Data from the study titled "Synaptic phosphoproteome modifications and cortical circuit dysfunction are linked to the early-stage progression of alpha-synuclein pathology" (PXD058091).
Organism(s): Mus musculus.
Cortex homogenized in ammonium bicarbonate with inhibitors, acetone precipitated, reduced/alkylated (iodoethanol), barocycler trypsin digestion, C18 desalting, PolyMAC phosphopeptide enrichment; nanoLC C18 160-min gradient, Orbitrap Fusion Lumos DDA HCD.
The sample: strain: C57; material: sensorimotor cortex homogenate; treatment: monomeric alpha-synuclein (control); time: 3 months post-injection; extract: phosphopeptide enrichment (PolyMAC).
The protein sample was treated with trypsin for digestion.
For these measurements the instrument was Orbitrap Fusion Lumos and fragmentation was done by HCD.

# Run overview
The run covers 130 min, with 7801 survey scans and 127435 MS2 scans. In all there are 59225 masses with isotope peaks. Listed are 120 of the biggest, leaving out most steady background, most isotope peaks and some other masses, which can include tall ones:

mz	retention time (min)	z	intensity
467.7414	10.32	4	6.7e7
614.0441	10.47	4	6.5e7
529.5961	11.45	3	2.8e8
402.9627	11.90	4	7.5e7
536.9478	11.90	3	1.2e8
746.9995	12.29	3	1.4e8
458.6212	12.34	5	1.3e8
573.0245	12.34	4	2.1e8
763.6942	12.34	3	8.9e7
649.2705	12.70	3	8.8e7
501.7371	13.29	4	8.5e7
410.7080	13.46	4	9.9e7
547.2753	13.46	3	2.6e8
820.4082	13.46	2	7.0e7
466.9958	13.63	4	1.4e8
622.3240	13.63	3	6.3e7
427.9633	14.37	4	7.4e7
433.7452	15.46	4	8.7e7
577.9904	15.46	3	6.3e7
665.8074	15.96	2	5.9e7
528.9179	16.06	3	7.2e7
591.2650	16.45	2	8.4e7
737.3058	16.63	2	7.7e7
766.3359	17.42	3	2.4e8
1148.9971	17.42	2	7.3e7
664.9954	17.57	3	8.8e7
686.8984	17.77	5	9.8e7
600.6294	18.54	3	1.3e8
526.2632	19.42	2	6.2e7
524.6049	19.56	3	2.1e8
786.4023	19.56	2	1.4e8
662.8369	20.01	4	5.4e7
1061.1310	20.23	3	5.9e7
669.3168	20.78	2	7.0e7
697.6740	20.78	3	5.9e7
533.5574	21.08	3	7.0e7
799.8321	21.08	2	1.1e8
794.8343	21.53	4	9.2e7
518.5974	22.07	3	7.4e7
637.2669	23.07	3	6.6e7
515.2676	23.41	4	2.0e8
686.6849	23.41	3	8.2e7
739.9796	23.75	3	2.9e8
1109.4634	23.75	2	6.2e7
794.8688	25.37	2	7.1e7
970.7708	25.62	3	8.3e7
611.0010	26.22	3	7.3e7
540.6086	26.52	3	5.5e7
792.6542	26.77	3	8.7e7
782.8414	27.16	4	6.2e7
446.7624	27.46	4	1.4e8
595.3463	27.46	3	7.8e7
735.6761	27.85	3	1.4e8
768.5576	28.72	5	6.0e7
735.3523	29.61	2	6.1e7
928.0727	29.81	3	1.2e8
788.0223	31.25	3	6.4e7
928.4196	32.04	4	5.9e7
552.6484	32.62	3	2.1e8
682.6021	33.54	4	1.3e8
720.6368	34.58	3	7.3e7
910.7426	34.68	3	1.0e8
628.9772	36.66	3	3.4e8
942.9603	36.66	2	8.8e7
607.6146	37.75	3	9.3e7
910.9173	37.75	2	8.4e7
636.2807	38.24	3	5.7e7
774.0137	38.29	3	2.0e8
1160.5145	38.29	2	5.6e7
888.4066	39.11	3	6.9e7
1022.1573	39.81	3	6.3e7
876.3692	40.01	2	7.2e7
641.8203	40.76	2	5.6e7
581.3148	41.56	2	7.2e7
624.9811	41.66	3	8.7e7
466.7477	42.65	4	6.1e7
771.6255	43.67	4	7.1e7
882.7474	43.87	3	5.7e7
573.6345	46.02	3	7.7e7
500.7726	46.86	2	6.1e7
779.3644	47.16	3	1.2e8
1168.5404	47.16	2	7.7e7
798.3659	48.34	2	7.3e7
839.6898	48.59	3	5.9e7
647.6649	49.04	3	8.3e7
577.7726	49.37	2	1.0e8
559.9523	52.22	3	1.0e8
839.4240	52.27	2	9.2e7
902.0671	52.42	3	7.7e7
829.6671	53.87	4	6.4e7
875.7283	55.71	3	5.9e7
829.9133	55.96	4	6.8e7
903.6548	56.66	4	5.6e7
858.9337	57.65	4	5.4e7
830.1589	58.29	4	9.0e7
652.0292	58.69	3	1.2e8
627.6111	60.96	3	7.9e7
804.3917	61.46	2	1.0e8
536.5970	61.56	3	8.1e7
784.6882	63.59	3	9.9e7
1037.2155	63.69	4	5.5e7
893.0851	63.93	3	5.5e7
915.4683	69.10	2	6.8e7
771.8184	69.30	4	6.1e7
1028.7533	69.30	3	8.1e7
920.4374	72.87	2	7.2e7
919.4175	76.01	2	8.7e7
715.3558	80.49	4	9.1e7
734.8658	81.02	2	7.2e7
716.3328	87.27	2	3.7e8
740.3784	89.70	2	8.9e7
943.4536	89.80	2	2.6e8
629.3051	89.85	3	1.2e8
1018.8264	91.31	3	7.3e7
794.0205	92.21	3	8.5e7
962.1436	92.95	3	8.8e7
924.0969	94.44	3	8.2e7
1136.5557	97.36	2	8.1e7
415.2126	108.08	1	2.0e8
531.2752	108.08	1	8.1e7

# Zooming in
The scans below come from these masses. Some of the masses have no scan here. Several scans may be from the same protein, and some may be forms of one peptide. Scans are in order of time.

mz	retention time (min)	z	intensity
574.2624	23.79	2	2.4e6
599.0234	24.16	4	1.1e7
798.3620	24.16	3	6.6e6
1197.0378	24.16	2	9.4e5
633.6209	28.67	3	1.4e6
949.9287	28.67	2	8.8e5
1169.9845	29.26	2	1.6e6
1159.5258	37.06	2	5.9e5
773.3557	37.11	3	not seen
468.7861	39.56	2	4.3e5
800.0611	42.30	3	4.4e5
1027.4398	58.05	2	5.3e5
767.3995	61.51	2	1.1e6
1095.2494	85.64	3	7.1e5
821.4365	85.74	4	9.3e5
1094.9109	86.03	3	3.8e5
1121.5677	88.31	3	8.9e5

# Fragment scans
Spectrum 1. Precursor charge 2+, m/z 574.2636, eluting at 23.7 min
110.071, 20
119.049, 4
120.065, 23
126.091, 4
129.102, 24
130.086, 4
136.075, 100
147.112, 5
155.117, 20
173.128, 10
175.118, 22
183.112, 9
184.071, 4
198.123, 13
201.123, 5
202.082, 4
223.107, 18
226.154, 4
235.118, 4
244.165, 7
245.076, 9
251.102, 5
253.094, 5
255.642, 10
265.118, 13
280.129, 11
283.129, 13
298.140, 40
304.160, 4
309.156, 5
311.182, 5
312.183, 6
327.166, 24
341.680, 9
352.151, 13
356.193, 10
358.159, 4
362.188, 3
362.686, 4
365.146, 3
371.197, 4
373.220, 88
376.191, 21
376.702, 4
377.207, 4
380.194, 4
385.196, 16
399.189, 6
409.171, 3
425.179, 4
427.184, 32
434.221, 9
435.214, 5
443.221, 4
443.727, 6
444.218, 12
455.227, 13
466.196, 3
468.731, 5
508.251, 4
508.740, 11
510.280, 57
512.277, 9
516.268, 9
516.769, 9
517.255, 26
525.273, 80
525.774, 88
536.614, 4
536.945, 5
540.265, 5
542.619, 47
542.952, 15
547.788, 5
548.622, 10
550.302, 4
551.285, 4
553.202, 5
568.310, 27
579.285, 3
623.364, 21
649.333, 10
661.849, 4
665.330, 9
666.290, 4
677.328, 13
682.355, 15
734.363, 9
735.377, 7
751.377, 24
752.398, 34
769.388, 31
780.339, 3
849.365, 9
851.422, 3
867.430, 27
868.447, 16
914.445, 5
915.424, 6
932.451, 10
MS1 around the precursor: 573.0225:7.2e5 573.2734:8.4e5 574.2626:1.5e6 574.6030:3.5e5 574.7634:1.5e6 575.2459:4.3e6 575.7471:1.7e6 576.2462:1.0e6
Proposed sequence: S[Phospho]LDEIHPTR (prob. 99%)
Identified fragments:
110.071 imm(H)
175.118 y1
183.112 b2-H3PO4
253.094 a2
255.642 y4²⁺
298.140 b3-H3PO4
312.183 y5²⁺
356.193 y3-NH3
358.159 internal LDE
373.220 y3
376.702 y6²⁺
380.194 internal EIH
427.184 b4-H3PO4
434.221 y7²⁺
510.280 y4
525.273 precursor-H3PO4²⁺
525.774 precursor-H3PO4²⁺ 13C
540.265 b5-H3PO4
623.364 y5
677.328 b6-H3PO4
735.377 y6-NH3
752.398 y6
867.430 y7

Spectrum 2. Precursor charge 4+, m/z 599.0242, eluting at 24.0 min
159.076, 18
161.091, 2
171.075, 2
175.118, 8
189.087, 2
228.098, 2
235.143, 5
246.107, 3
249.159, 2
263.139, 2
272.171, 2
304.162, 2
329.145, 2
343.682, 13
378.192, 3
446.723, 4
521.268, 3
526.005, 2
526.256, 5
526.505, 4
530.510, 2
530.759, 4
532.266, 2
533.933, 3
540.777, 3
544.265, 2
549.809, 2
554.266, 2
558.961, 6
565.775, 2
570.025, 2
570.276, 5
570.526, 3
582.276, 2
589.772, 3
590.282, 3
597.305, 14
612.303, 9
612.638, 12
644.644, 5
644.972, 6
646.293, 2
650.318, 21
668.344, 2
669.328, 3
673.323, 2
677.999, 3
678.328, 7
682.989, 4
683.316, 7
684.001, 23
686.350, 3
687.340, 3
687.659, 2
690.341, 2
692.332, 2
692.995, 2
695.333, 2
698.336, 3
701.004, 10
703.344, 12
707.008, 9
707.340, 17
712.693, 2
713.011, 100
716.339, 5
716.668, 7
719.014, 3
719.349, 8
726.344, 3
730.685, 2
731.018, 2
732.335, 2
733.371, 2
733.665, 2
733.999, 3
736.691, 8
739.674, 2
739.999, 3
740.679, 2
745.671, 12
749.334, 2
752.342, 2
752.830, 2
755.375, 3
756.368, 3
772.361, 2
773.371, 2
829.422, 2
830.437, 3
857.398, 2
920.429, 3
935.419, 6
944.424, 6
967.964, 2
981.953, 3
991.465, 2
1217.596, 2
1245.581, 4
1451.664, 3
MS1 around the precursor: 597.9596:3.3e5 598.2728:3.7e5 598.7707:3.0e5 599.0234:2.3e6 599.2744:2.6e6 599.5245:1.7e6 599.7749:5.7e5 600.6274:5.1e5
Proposed sequence: SASTNC[Carbamidomethyl]LRPDTSLHS[Phospho]PERER (prob. 98%)
Identified fragments:
159.076 b2
175.118 y1
228.098 b3-H2O
246.107 b3
304.162 y2
329.145 b4-H2O
343.682 y5²⁺
378.192 y6-H3PO4²⁺
446.723 y7-H3PO4²⁺
544.265 internal NC[Carbamidomethyl]LR
597.305 y10-H3PO4²⁺
644.972 y15³⁺
646.293 y10²⁺
668.344 y5-H2O
669.328 y5-NH3
682.989 y16³⁺
686.350 y5
703.344 y12-H3PO4²⁺
716.668 y17³⁺
745.671 y18³⁺
752.342 y12²⁺
755.375 y6-H3PO4

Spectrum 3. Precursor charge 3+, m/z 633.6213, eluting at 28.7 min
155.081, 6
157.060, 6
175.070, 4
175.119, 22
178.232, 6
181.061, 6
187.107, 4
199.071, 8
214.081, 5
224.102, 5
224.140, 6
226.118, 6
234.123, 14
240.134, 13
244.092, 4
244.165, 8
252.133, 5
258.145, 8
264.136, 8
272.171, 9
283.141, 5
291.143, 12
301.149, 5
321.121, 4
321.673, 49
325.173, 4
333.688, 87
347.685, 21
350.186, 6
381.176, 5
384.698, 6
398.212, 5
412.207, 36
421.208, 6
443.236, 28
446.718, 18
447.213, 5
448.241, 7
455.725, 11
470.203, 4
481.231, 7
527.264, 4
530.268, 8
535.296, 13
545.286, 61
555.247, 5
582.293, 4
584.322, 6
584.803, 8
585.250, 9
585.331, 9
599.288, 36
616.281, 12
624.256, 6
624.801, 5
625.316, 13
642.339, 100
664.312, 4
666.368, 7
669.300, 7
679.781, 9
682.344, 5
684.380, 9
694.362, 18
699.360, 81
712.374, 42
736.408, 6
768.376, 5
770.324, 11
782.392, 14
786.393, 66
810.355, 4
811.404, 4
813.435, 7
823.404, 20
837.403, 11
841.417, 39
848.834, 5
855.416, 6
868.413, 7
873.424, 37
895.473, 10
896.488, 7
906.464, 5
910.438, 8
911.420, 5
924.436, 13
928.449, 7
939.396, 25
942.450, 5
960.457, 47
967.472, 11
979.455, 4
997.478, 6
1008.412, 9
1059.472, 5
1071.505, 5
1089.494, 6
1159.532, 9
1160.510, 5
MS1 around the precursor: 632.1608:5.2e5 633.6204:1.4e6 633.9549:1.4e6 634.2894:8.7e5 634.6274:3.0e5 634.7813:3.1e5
Proposed sequence: RASQSS[Phospho]LESSSGPPC[Carbamidomethyl]IR (prob. 85%); else RASQS[Phospho]SLESSSGPPC[Carbamidomethyl]IR (prob. 15%)
Localization is not certain.
Identified fragments (first sequence):
155.081 internal GP
157.060 internal SS-H2O
175.070 internal SS
175.119 y1
252.133 internal GPP
321.673 y5²⁺
350.186 y6²⁺
384.698 y7-H2O²⁺
421.208 b8-H3PO4²⁺
443.236 b4
470.203 b8²⁺
530.268 b5
545.286 y4
599.288 b6-H3PO4
625.316 y5-NH3
642.339 y5
699.360 y6
712.374 b7-H3PO4
768.376 y7-H2O
786.393 y7
810.355 b7
841.417 b8-H3PO4
855.416 y8-H2O
873.424 y8
928.449 b9-H3PO4
939.396 b8
942.450 y9-H2O
960.457 y9
1008.412 b9-H2O
1089.494 y10
1159.532 b12-H3PO4

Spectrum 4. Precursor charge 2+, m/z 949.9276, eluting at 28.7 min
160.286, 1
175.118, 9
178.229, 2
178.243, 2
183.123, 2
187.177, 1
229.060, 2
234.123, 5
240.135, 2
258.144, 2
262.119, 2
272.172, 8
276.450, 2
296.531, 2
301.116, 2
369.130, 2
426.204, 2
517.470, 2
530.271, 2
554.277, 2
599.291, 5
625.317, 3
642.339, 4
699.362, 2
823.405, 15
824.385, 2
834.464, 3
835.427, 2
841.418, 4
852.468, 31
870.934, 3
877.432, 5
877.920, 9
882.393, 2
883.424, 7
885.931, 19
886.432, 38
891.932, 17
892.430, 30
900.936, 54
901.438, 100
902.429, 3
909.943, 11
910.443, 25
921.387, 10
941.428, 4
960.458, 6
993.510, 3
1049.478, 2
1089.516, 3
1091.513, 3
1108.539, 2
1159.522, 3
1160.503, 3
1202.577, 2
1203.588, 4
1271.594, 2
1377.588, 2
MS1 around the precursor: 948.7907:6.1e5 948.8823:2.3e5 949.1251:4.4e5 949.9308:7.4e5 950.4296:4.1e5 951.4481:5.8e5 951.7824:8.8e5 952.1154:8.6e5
The same neutral mass as scan 3, in a different charge state and at about the same time. Shared peaks include that scan's b5, y1, y5, y6, y9 and y10.
Proposed sequence: RASQSS[Phospho]LESSSGPPC[Carbamidomethyl]IR (prob. 85%)
Identified fragments:
175.118 y1
426.204 b4-NH3
530.271 b5
599.291 b6-H3PO4
625.317 y5-NH3
642.339 y5
699.362 y6
841.418 b8-H3PO4
900.936 precursor-H3PO4²⁺
901.438 precursor-H3PO4²⁺ 13C
921.387 b8-H2O
941.428 precursor-NH3²⁺
960.458 y9
1089.516 y10
1159.522 b12-H3PO4
1202.577 y11
1271.594 y12-H3PO4

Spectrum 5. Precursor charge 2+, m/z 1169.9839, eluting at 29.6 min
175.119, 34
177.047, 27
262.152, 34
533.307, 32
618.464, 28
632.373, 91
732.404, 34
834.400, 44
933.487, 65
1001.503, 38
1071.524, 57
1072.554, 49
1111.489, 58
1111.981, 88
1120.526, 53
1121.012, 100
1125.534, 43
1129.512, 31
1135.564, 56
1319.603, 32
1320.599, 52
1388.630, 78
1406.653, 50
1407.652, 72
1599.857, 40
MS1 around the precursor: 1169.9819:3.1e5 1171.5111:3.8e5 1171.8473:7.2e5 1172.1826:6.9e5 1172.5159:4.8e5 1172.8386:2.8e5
Proposed sequence: SC[Carbamidomethyl]DNASAKSS[Phospho]DSDVSDVSAISR isolated at M+1 (prob. 65%); else SC[Carbamidomethyl]DNASAKS[Phospho]SDSDVSDVSAISR isolated at M+1 (prob. 20%)
Localization is not certain.
Identified fragments (first sequence):
175.119 y1
262.152 y2
533.307 y5
632.373 y6
933.487 y9
1135.564 y11
1319.603 y13-H3PO4
1320.599 y13-H3PO4 13C
1406.653 y14-H3PO4
1407.652 y14-H3PO4 13C

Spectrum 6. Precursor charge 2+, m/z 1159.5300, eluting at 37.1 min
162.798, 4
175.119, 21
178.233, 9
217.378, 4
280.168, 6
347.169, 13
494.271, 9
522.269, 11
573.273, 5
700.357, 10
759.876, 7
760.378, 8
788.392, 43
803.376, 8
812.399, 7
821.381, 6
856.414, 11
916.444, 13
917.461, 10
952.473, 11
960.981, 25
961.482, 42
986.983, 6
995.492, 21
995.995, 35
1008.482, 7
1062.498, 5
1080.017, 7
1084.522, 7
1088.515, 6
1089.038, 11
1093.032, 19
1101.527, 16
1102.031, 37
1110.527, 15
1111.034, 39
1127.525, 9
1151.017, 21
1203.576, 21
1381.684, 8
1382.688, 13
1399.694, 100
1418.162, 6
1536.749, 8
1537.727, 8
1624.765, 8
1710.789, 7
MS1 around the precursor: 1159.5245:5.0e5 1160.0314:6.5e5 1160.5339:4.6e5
Proposed sequence: ETS[Phospho]PISSHPVTWQPSKEGDR (prob. 95%)
Identified fragments:
175.119 y1
347.169 y3
522.269 internal PISSH
700.357 y12²⁺
759.876 y13-H2O²⁺
760.378 y13-NH3²⁺
788.392 y7
812.399 y14²⁺
821.381 b8-H3PO4
916.444 y8
952.473 y17-NH3²⁺
960.981 y17²⁺
961.482 y17²⁺ 13C
995.492 y18-H3PO4²⁺
995.995 y18-H3PO4²⁺ 13C
1084.522 y9-H2O
1110.527 precursor-H3PO4²⁺
1151.017 precursor-NH3²⁺
1203.576 y10
1381.684 y12-H2O
1382.688 y12-NH3
1399.694 y12
1536.749 y13
1710.789 y15

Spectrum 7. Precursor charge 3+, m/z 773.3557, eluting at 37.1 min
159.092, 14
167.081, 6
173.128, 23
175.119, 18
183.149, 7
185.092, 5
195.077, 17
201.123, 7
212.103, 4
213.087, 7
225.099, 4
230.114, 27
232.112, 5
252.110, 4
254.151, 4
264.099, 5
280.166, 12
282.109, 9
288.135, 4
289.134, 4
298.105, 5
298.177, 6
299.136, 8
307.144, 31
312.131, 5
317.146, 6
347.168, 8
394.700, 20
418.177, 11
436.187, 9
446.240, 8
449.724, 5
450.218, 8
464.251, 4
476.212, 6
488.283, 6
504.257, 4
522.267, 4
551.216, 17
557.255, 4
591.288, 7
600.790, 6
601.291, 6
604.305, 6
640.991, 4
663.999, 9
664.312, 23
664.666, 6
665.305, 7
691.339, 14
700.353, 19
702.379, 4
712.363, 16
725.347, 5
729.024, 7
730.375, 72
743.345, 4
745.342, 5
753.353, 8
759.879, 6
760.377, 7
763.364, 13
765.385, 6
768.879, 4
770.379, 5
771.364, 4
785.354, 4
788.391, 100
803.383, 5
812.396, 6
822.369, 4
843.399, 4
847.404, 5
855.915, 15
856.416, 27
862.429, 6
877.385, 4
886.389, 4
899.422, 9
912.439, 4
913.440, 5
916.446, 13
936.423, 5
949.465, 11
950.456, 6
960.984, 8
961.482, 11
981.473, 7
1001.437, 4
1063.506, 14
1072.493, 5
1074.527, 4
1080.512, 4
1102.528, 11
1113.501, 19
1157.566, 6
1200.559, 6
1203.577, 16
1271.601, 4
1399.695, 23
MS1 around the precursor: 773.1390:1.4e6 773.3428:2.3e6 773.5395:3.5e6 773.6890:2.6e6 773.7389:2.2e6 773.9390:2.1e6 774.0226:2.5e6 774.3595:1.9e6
Same neutral mass as scan 6, in a different charge state and at about the same time. The peaks in common include scan 6's y3, y7, y8, y10, y12, y12²⁺, y14²⁺ and y17²⁺.
Proposed sequence: ETS[Phospho]PISSHPVTWQPSKEGDR (prob. 80%); else ET[Phospho]SPISSHPVTWQPSKEGDR (prob. 20%)
Localization is not certain.
Identified fragments (first sequence):
159.092 imm(W)
175.119 y1
213.087 b2-H2O
280.166 internal PIS-H2O
298.177 internal PIS
312.131 internal SSH
347.168 y3
394.700 y7²⁺
449.724 y8-H2O²⁺
450.218 y8-NH3²⁺
476.212 y4
522.267 internal PISSH
604.305 y5
640.991 y17³⁺
691.339 y6
700.353 y12²⁺
759.879 y13-H2O²⁺
760.377 y13-NH3²⁺
768.879 y13²⁺
770.379 y7-H2O
771.364 y7-NH3
788.391 y7
812.396 y14²⁺
847.404 y15-NH3²⁺
855.915 y15²⁺
856.416 y15²⁺ 13C
899.422 y8-NH3
916.446 y8
960.984 y17²⁺
961.482 y17²⁺ 13C
1102.528 y9
1203.577 y10
1399.695 y12

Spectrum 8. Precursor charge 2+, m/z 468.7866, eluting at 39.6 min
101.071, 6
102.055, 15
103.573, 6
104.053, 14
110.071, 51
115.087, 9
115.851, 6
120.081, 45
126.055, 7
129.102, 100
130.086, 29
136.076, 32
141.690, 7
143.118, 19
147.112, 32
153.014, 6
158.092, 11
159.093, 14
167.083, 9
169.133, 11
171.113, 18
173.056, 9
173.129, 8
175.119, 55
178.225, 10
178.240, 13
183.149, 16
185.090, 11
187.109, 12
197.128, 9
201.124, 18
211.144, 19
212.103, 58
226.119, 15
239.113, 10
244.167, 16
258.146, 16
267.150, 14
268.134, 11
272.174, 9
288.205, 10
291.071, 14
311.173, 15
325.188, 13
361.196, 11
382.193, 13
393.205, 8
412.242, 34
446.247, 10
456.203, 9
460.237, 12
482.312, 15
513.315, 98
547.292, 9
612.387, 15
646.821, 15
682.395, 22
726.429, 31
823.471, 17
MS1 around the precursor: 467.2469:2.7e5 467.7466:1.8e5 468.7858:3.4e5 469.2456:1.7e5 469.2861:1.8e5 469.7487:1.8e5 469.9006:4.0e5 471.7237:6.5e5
Proposed sequence: LPNVPLQR (prob. 99%)
Identified fragments:
101.071 imm(Q)
158.092 y1-NH3
175.119 y1
183.149 a2
211.144 b2
311.173 internal PNV
325.188 b3
412.242 y7²⁺
513.315 y4
612.387 y5
726.429 y6
823.471 y7

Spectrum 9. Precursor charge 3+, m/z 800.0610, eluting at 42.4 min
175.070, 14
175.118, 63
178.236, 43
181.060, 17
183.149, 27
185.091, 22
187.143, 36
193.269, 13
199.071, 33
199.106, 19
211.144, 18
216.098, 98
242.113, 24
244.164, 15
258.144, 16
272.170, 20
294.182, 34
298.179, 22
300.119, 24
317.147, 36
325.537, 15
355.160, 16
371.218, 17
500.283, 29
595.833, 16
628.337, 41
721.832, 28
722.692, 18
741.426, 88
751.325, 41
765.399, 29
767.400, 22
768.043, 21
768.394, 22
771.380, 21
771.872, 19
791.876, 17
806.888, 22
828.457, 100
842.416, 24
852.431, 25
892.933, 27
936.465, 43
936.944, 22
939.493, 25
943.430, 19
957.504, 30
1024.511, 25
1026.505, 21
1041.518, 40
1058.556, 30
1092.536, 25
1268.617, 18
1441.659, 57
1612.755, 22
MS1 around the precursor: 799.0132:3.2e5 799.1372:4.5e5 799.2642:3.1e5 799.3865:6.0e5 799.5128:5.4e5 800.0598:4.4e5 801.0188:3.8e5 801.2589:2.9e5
Proposed sequence: SQTPLSTAAVSSQ[Deamidated]DTASHGAPLDR (prob. 70%); else SQTPLSTAAVSSQDTASHGAPLDR isolated at M+1 (prob. 10%)
A deamidated peptide is hard to tell from a heavier isotope of the unmodified one.
Identified fragments (first sequence):
175.118 y1
199.071 b2-NH3
216.098 b2
258.144 internal AVS
300.119 b3-NH3
317.147 b3
500.283 y4
628.337 y6
721.832 y14²⁺
765.399 y7
768.394 b8-H2O
806.888 y16²⁺
842.416 y17²⁺
852.431 y8
892.933 y18²⁺
939.493 b10-NH3
1024.511 y10
1026.505 b11-NH3
1041.518 y21²⁺
1612.755 y16

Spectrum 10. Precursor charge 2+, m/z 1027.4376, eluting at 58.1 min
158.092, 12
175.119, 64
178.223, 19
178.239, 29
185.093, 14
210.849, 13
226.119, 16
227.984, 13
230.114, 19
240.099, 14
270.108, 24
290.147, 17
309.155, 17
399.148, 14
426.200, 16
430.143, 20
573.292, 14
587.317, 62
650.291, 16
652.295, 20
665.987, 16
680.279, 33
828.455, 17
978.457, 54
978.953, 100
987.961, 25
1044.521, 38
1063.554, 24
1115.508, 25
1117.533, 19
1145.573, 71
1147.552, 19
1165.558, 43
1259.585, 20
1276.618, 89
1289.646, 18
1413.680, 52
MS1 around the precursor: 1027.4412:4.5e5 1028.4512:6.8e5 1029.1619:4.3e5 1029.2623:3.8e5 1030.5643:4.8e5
Proposed sequence: S[Phospho]AEC[Carbamidomethyl]LHMTSELQPSLDR (prob. 99%)
Identified fragments:
158.092 y1-NH3
175.119 y1
185.093 internal PS
226.119 internal QP
270.108 b3-H3PO4
290.147 y2
430.143 b4-H3PO4
573.292 y10²⁺
587.317 y5
680.279 b6-H3PO4
828.455 y7
978.457 precursor-H3PO4²⁺
978.953 precursor-H3PO4²⁺ 13C
1044.521 y9
1145.573 y10
1259.585 y11-NH3
1276.618 y11
1413.680 y12

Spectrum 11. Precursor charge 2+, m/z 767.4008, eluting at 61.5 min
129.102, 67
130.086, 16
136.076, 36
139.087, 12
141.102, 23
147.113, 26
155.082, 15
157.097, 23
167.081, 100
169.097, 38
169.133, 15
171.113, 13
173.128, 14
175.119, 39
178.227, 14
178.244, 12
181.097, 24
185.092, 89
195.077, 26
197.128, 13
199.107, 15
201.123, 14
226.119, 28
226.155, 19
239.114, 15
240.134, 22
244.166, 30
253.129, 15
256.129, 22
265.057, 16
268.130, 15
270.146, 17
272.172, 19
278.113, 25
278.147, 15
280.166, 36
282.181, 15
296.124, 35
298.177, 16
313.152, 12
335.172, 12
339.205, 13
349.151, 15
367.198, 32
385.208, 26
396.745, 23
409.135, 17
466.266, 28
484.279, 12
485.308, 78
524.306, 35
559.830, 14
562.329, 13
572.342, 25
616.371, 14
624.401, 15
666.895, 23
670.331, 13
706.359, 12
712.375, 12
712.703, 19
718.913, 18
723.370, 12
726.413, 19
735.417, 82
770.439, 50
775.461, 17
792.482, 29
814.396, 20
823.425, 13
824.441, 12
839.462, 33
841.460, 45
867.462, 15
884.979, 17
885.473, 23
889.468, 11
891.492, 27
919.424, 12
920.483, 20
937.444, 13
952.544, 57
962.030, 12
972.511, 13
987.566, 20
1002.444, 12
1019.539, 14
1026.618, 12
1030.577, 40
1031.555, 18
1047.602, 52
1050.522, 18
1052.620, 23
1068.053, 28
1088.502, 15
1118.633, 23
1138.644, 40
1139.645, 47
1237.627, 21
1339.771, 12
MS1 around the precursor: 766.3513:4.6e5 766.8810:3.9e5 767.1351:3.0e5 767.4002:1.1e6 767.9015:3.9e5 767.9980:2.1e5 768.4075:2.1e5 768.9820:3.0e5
Proposed sequence: PSISVIS[Phospho]PTSPGALK (prob. 99%)
Identified fragments:
129.102 y1-H2O
130.086 y1-NH3
147.113 y1
157.097 a2
167.081 b2-H2O
185.092 b2
226.119 internal PGA
280.166 b3-H2O
298.177 b3
313.152 internal SPGA
367.198 b4-H2O
385.208 b4
466.266 b5-H2O
484.279 b5
485.308 y5
572.342 y6
770.439 y8
839.462 y9-H3PO4
919.424 y9-H2O
937.444 y9
952.544 y10-H3PO4
1050.522 y10
1138.644 y12-H3PO4
1139.645 y12-H3PO4 13C

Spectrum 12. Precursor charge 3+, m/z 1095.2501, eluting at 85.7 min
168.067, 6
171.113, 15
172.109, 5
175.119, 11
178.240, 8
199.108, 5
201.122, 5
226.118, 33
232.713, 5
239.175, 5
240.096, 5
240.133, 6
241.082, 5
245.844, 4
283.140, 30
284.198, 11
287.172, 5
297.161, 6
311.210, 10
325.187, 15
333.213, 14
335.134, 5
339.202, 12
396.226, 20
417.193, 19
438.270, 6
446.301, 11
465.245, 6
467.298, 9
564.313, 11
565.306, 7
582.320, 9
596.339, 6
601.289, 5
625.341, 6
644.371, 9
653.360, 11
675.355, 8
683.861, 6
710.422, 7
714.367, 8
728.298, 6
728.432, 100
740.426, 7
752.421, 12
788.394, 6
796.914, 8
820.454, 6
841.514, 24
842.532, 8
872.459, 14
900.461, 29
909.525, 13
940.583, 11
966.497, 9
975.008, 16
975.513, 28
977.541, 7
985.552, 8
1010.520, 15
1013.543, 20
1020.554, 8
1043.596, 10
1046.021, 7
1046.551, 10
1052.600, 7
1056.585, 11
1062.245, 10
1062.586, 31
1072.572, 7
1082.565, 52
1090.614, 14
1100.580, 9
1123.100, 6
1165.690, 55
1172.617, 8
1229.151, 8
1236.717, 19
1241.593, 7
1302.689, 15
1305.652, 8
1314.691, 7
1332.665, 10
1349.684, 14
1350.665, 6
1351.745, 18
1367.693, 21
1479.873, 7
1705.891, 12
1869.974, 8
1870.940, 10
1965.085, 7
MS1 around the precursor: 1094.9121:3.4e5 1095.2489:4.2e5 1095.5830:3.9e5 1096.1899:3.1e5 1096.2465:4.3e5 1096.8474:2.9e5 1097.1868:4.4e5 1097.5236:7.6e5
Proposed sequence: MERPSISVISPTS[Phospho]PGALKDAPQVLPGQLSVK isolated at M+1 (prob. 75%); else MERPSISVIS[Phospho]PTSPGALKDAPQVLPGQLSVK isolated at M+1 (prob. 15%); else MERPSISVISPT[Phospho]SPGALKDAPQVLPGQLSVK isolated at M+1 (prob. 10%)
Localization is not certain.
Identified fragments (first sequence):
171.113 internal PT-CO
199.108 internal PT
201.122 internal SI
226.118 internal PQ
283.140 internal PGQ
325.187 internal PQV
333.213 y3
339.202 internal PGAL
396.226 internal APQV
417.193 b3
438.270 internal PQVL
446.301 y4
467.298 internal PGALK
710.422 y7-H2O
714.367 b6
728.432 y7
740.426 y14²⁺
796.914 b16-H3PO4²⁺
841.514 y8
900.461 b8
909.525 y18²⁺
940.583 y9
966.497 b18²⁺
975.008 b19-H3PO4²⁺
975.513 b19-H3PO4²⁺ 13C
985.552 a9
1010.520 b20-H3PO4²⁺
1013.543 b9
1062.245 precursor-H3PO4³⁺
1062.586 precursor-H3PO4³⁺ 13C
1082.565 b10-H2O
1100.580 b10
1123.100 b22-H3PO4²⁺
1165.690 y11
1172.617 b23-H3PO4²⁺
1229.151 b24-H3PO4²⁺
1236.717 y12
1351.745 y13
1367.693 b13-H3PO4
1479.873 y14
1705.891 b17-H3PO4

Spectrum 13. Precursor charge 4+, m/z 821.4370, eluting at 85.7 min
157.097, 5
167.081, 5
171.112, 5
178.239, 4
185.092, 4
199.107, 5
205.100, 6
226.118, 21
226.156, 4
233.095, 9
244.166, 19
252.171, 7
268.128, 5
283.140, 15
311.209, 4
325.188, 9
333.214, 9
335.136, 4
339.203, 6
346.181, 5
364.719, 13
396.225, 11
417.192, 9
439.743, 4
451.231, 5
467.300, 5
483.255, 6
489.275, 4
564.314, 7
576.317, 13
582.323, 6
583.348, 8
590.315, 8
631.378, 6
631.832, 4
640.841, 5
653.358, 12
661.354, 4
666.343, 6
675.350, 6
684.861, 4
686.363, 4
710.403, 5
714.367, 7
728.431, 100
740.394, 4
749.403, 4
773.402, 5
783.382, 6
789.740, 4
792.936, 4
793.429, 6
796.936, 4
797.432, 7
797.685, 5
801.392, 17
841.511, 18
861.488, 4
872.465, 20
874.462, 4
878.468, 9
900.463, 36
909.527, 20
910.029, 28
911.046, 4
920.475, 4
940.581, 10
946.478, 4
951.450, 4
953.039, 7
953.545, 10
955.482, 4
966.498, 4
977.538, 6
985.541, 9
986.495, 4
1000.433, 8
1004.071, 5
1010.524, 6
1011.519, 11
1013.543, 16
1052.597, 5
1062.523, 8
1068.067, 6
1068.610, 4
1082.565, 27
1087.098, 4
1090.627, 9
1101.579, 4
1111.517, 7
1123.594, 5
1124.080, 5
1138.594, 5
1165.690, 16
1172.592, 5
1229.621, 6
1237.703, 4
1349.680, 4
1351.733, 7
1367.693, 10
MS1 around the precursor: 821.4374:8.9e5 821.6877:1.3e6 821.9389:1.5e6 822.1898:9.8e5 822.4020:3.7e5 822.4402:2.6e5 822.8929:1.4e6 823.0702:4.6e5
Proposed sequence: MERPSISVIS[Phospho]PTSPGALKDAPQVLPGQLSVK (prob. 95%)
Identified fragments:
157.097 internal PS-CO
167.081 internal PS-H2O
171.112 internal PT-CO
185.092 internal PS
199.107 internal PT
226.118 internal PQ
233.095 a2
283.140 internal PGQ
325.188 internal PQV
333.214 y3
339.203 internal PGAL
364.719 y7²⁺
396.225 internal APQV
417.192 b3
467.300 internal PGALK
483.255 internal PGQLS
582.323 internal PGALKD
583.348 y11²⁺
590.315 b11-H3PO4²⁺
631.378 y6
640.841 b12-H3PO4²⁺
686.363 a6
714.367 b6
728.431 y7
773.402 a7
783.382 b7-H2O
796.936 precursor-H3PO4⁴⁺
801.392 b7
841.511 y8
872.465 a8
900.463 b8
909.527 y18²⁺
910.029 y18²⁺ 13C
940.581 y9
946.478 b27³⁺
953.039 y19²⁺
953.545 y19²⁺ 13C
966.498 b18²⁺
1010.524 b20-H3PO4²⁺
1013.543 b9
1082.565 b10-H3PO4
1165.690 y11
1367.693 b13-H3PO4

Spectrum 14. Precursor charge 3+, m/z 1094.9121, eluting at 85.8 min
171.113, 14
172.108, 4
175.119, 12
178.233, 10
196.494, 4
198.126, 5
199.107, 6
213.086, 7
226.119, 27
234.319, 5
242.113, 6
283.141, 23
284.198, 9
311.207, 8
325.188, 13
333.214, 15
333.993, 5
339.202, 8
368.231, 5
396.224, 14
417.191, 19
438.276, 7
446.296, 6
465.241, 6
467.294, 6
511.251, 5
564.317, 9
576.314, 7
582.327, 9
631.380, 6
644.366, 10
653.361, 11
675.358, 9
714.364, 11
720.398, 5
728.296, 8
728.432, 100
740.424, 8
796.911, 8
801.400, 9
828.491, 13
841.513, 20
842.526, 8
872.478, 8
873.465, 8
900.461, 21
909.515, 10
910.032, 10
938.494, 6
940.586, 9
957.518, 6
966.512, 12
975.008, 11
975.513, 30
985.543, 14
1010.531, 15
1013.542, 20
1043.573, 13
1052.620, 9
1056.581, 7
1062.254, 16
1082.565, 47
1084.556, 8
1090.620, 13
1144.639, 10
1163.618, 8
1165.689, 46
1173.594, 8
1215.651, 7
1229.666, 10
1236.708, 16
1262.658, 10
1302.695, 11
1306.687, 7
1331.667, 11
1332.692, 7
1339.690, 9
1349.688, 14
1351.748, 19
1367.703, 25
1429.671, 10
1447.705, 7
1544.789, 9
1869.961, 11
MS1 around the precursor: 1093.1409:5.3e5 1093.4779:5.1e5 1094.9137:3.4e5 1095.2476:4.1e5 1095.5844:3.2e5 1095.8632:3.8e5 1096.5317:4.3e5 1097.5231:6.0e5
Same neutral mass as scan 13, at another charge and at about the same time. The peaks in common include that scan's b9, y3, y6, y7, y8, y9, y11 and y18²⁺.
Proposed sequence: MERPSISVIS[Phospho]PTSPGALKDAPQVLPGQLSVK (prob. 75%); else MERPSISVISPTS[Phospho]PGALKDAPQVLPGQLSVK (prob. 20%)
Localization is not certain.
Identified fragments (first sequence):
171.113 internal PT-CO
199.107 internal PT
226.119 internal PQ
242.113 internal SPG
283.141 internal PGQ
325.188 internal PQV
333.214 y3
339.202 internal PGAL
396.224 internal APQV
417.191 b3
446.296 y4
467.294 internal PGALK
511.251 internal PTSPGA
582.327 internal PGALKD
631.380 y6
714.364 b6
728.432 y7
740.424 y14²⁺
796.911 b16-H3PO4²⁺
801.400 b7
841.513 y8
900.461 b8
909.515 y18²⁺
940.586 y9
975.008 b19-H3PO4²⁺
985.543 a9
1010.531 b20-H3PO4²⁺
1013.542 b9
1043.573 y21-NH3²⁺
1062.254 precursor-H3PO4³⁺
1082.565 b10-H3PO4
1165.689 y11
1236.708 y12
1351.748 y13
1367.703 b13-H3PO4

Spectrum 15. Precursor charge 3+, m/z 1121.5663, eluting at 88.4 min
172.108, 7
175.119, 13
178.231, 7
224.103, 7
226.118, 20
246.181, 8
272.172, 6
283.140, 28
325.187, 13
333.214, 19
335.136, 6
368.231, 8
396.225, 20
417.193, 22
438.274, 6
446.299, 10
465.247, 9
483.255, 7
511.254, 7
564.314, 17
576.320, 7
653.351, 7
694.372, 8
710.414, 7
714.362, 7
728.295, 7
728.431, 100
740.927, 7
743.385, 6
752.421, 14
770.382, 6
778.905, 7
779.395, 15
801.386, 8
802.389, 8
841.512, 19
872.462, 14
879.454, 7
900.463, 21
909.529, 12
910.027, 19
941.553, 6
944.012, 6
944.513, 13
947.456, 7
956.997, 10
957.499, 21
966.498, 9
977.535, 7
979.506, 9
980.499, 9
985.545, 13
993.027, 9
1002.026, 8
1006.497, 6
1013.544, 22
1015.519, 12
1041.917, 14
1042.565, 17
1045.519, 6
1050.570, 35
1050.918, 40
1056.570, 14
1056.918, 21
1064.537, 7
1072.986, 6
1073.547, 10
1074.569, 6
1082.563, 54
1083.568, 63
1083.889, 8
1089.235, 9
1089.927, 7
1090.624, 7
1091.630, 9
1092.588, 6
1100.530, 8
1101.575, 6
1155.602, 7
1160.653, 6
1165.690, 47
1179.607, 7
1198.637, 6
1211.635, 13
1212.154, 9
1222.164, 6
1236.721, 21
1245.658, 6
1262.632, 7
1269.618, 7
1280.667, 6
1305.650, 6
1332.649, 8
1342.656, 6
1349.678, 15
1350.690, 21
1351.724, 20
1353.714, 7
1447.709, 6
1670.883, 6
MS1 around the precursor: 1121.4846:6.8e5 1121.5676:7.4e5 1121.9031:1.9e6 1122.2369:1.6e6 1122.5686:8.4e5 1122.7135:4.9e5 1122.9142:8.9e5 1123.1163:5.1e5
Against scan 13, the neutral mass is about 79.96 Da heavier. The peaks in common include scan 13's b7, b8, b9, y3, y7, y8, y11 and y18²⁺. Moved by the same mass, divided by the ion's charge: that scan's y19²⁺ to 993.027.
Proposed sequence: MERPSISVIS[Phospho]PTS[Phospho]PGALKDAPQVLPGQLSVK (prob. 95%)
Identified fragments:
226.118 internal PGA
246.181 y2
283.140 internal PGQ
325.187 internal PQV
333.214 y3
396.225 internal APQV
417.193 b3
438.274 internal PQVL
446.299 y4
483.255 internal PGQLS
710.414 y7-H2O
714.362 b6
728.431 y7
801.386 b7
802.389 b7 13C
841.512 y8
872.462 a8
900.463 b8
909.529 y18²⁺
910.027 y18²⁺ 13C
985.545 a9
993.027 y19²⁺
1013.544 b9
1082.563 b10-H3PO4
1083.568 y21-NH3²⁺
1165.690 y11
1179.607 b11-H3PO4
1236.721 y12
1280.667 b12-H3PO4

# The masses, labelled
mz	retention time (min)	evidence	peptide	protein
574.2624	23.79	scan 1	S[Phospho]LDEIHPTR	Rims1
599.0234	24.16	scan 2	SASTNC[Carbamidomethyl]LRPDTSLHS[Phospho]PERER	Rims1
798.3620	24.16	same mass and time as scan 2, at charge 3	SASTNC[Carbamidomethyl]LRPDTSLHS[Phospho]PERER	Rims1
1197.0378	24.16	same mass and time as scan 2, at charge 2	SASTNC[Carbamidomethyl]LRPDTSLHS[Phospho]PERER	Rims1
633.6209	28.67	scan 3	RASQSS[Phospho]LESSSGPPC[Carbamidomethyl]IR (site uncertain)	Rims1
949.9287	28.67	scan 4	RASQSS[Phospho]LESSSGPPC[Carbamidomethyl]IR	Rims1
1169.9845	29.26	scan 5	SC[Carbamidomethyl]DNASAKSS[Phospho]DSDVSDVSAISR isolated at M+1 (site uncertain)	Rims1
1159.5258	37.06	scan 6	ETS[Phospho]PISSHPVTWQPSKEGDR	Rims1
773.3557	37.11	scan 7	ETS[Phospho]PISSHPVTWQPSKEGDR (site uncertain)	Rims1
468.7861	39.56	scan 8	LPNVPLQR	Rims1
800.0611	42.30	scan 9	SQTPLSTAAVSSQ[Deamidated]DTASHGAPLDR (uncertain)	Rims1
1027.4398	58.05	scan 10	S[Phospho]AEC[Carbamidomethyl]LHMTSELQPSLDR	Rims1
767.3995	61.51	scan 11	PSISVIS[Phospho]PTSPGALK	Rims1
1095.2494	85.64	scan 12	MERPSISVISPTS[Phospho]PGALKDAPQVLPGQLSVK isolated at M+1 (site uncertain)	Rims1
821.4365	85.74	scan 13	MERPSISVIS[Phospho]PTSPGALKDAPQVLPGQLSVK	Rims1
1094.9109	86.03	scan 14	MERPSISVIS[Phospho]PTSPGALKDAPQVLPGQLSVK (site uncertain)	Rims1
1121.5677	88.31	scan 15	MERPSISVIS[Phospho]PTS[Phospho]PGALKDAPQVLPGQLSVK	Rims1

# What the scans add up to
- Scans 1, 2, 3, 4, 5, 6, 7, 8, 9, 10, 11, 12, 13, 14 and 15: 10 peptides of Regulating synaptic membrane exocytosis protein 1 (Rims1, Q99NE5). These scans cover residues 241-264, 411-430, 554-584, 804-820, 866-882, 885-904, 1102-1123 and 1446-1462 of its 1463 residues.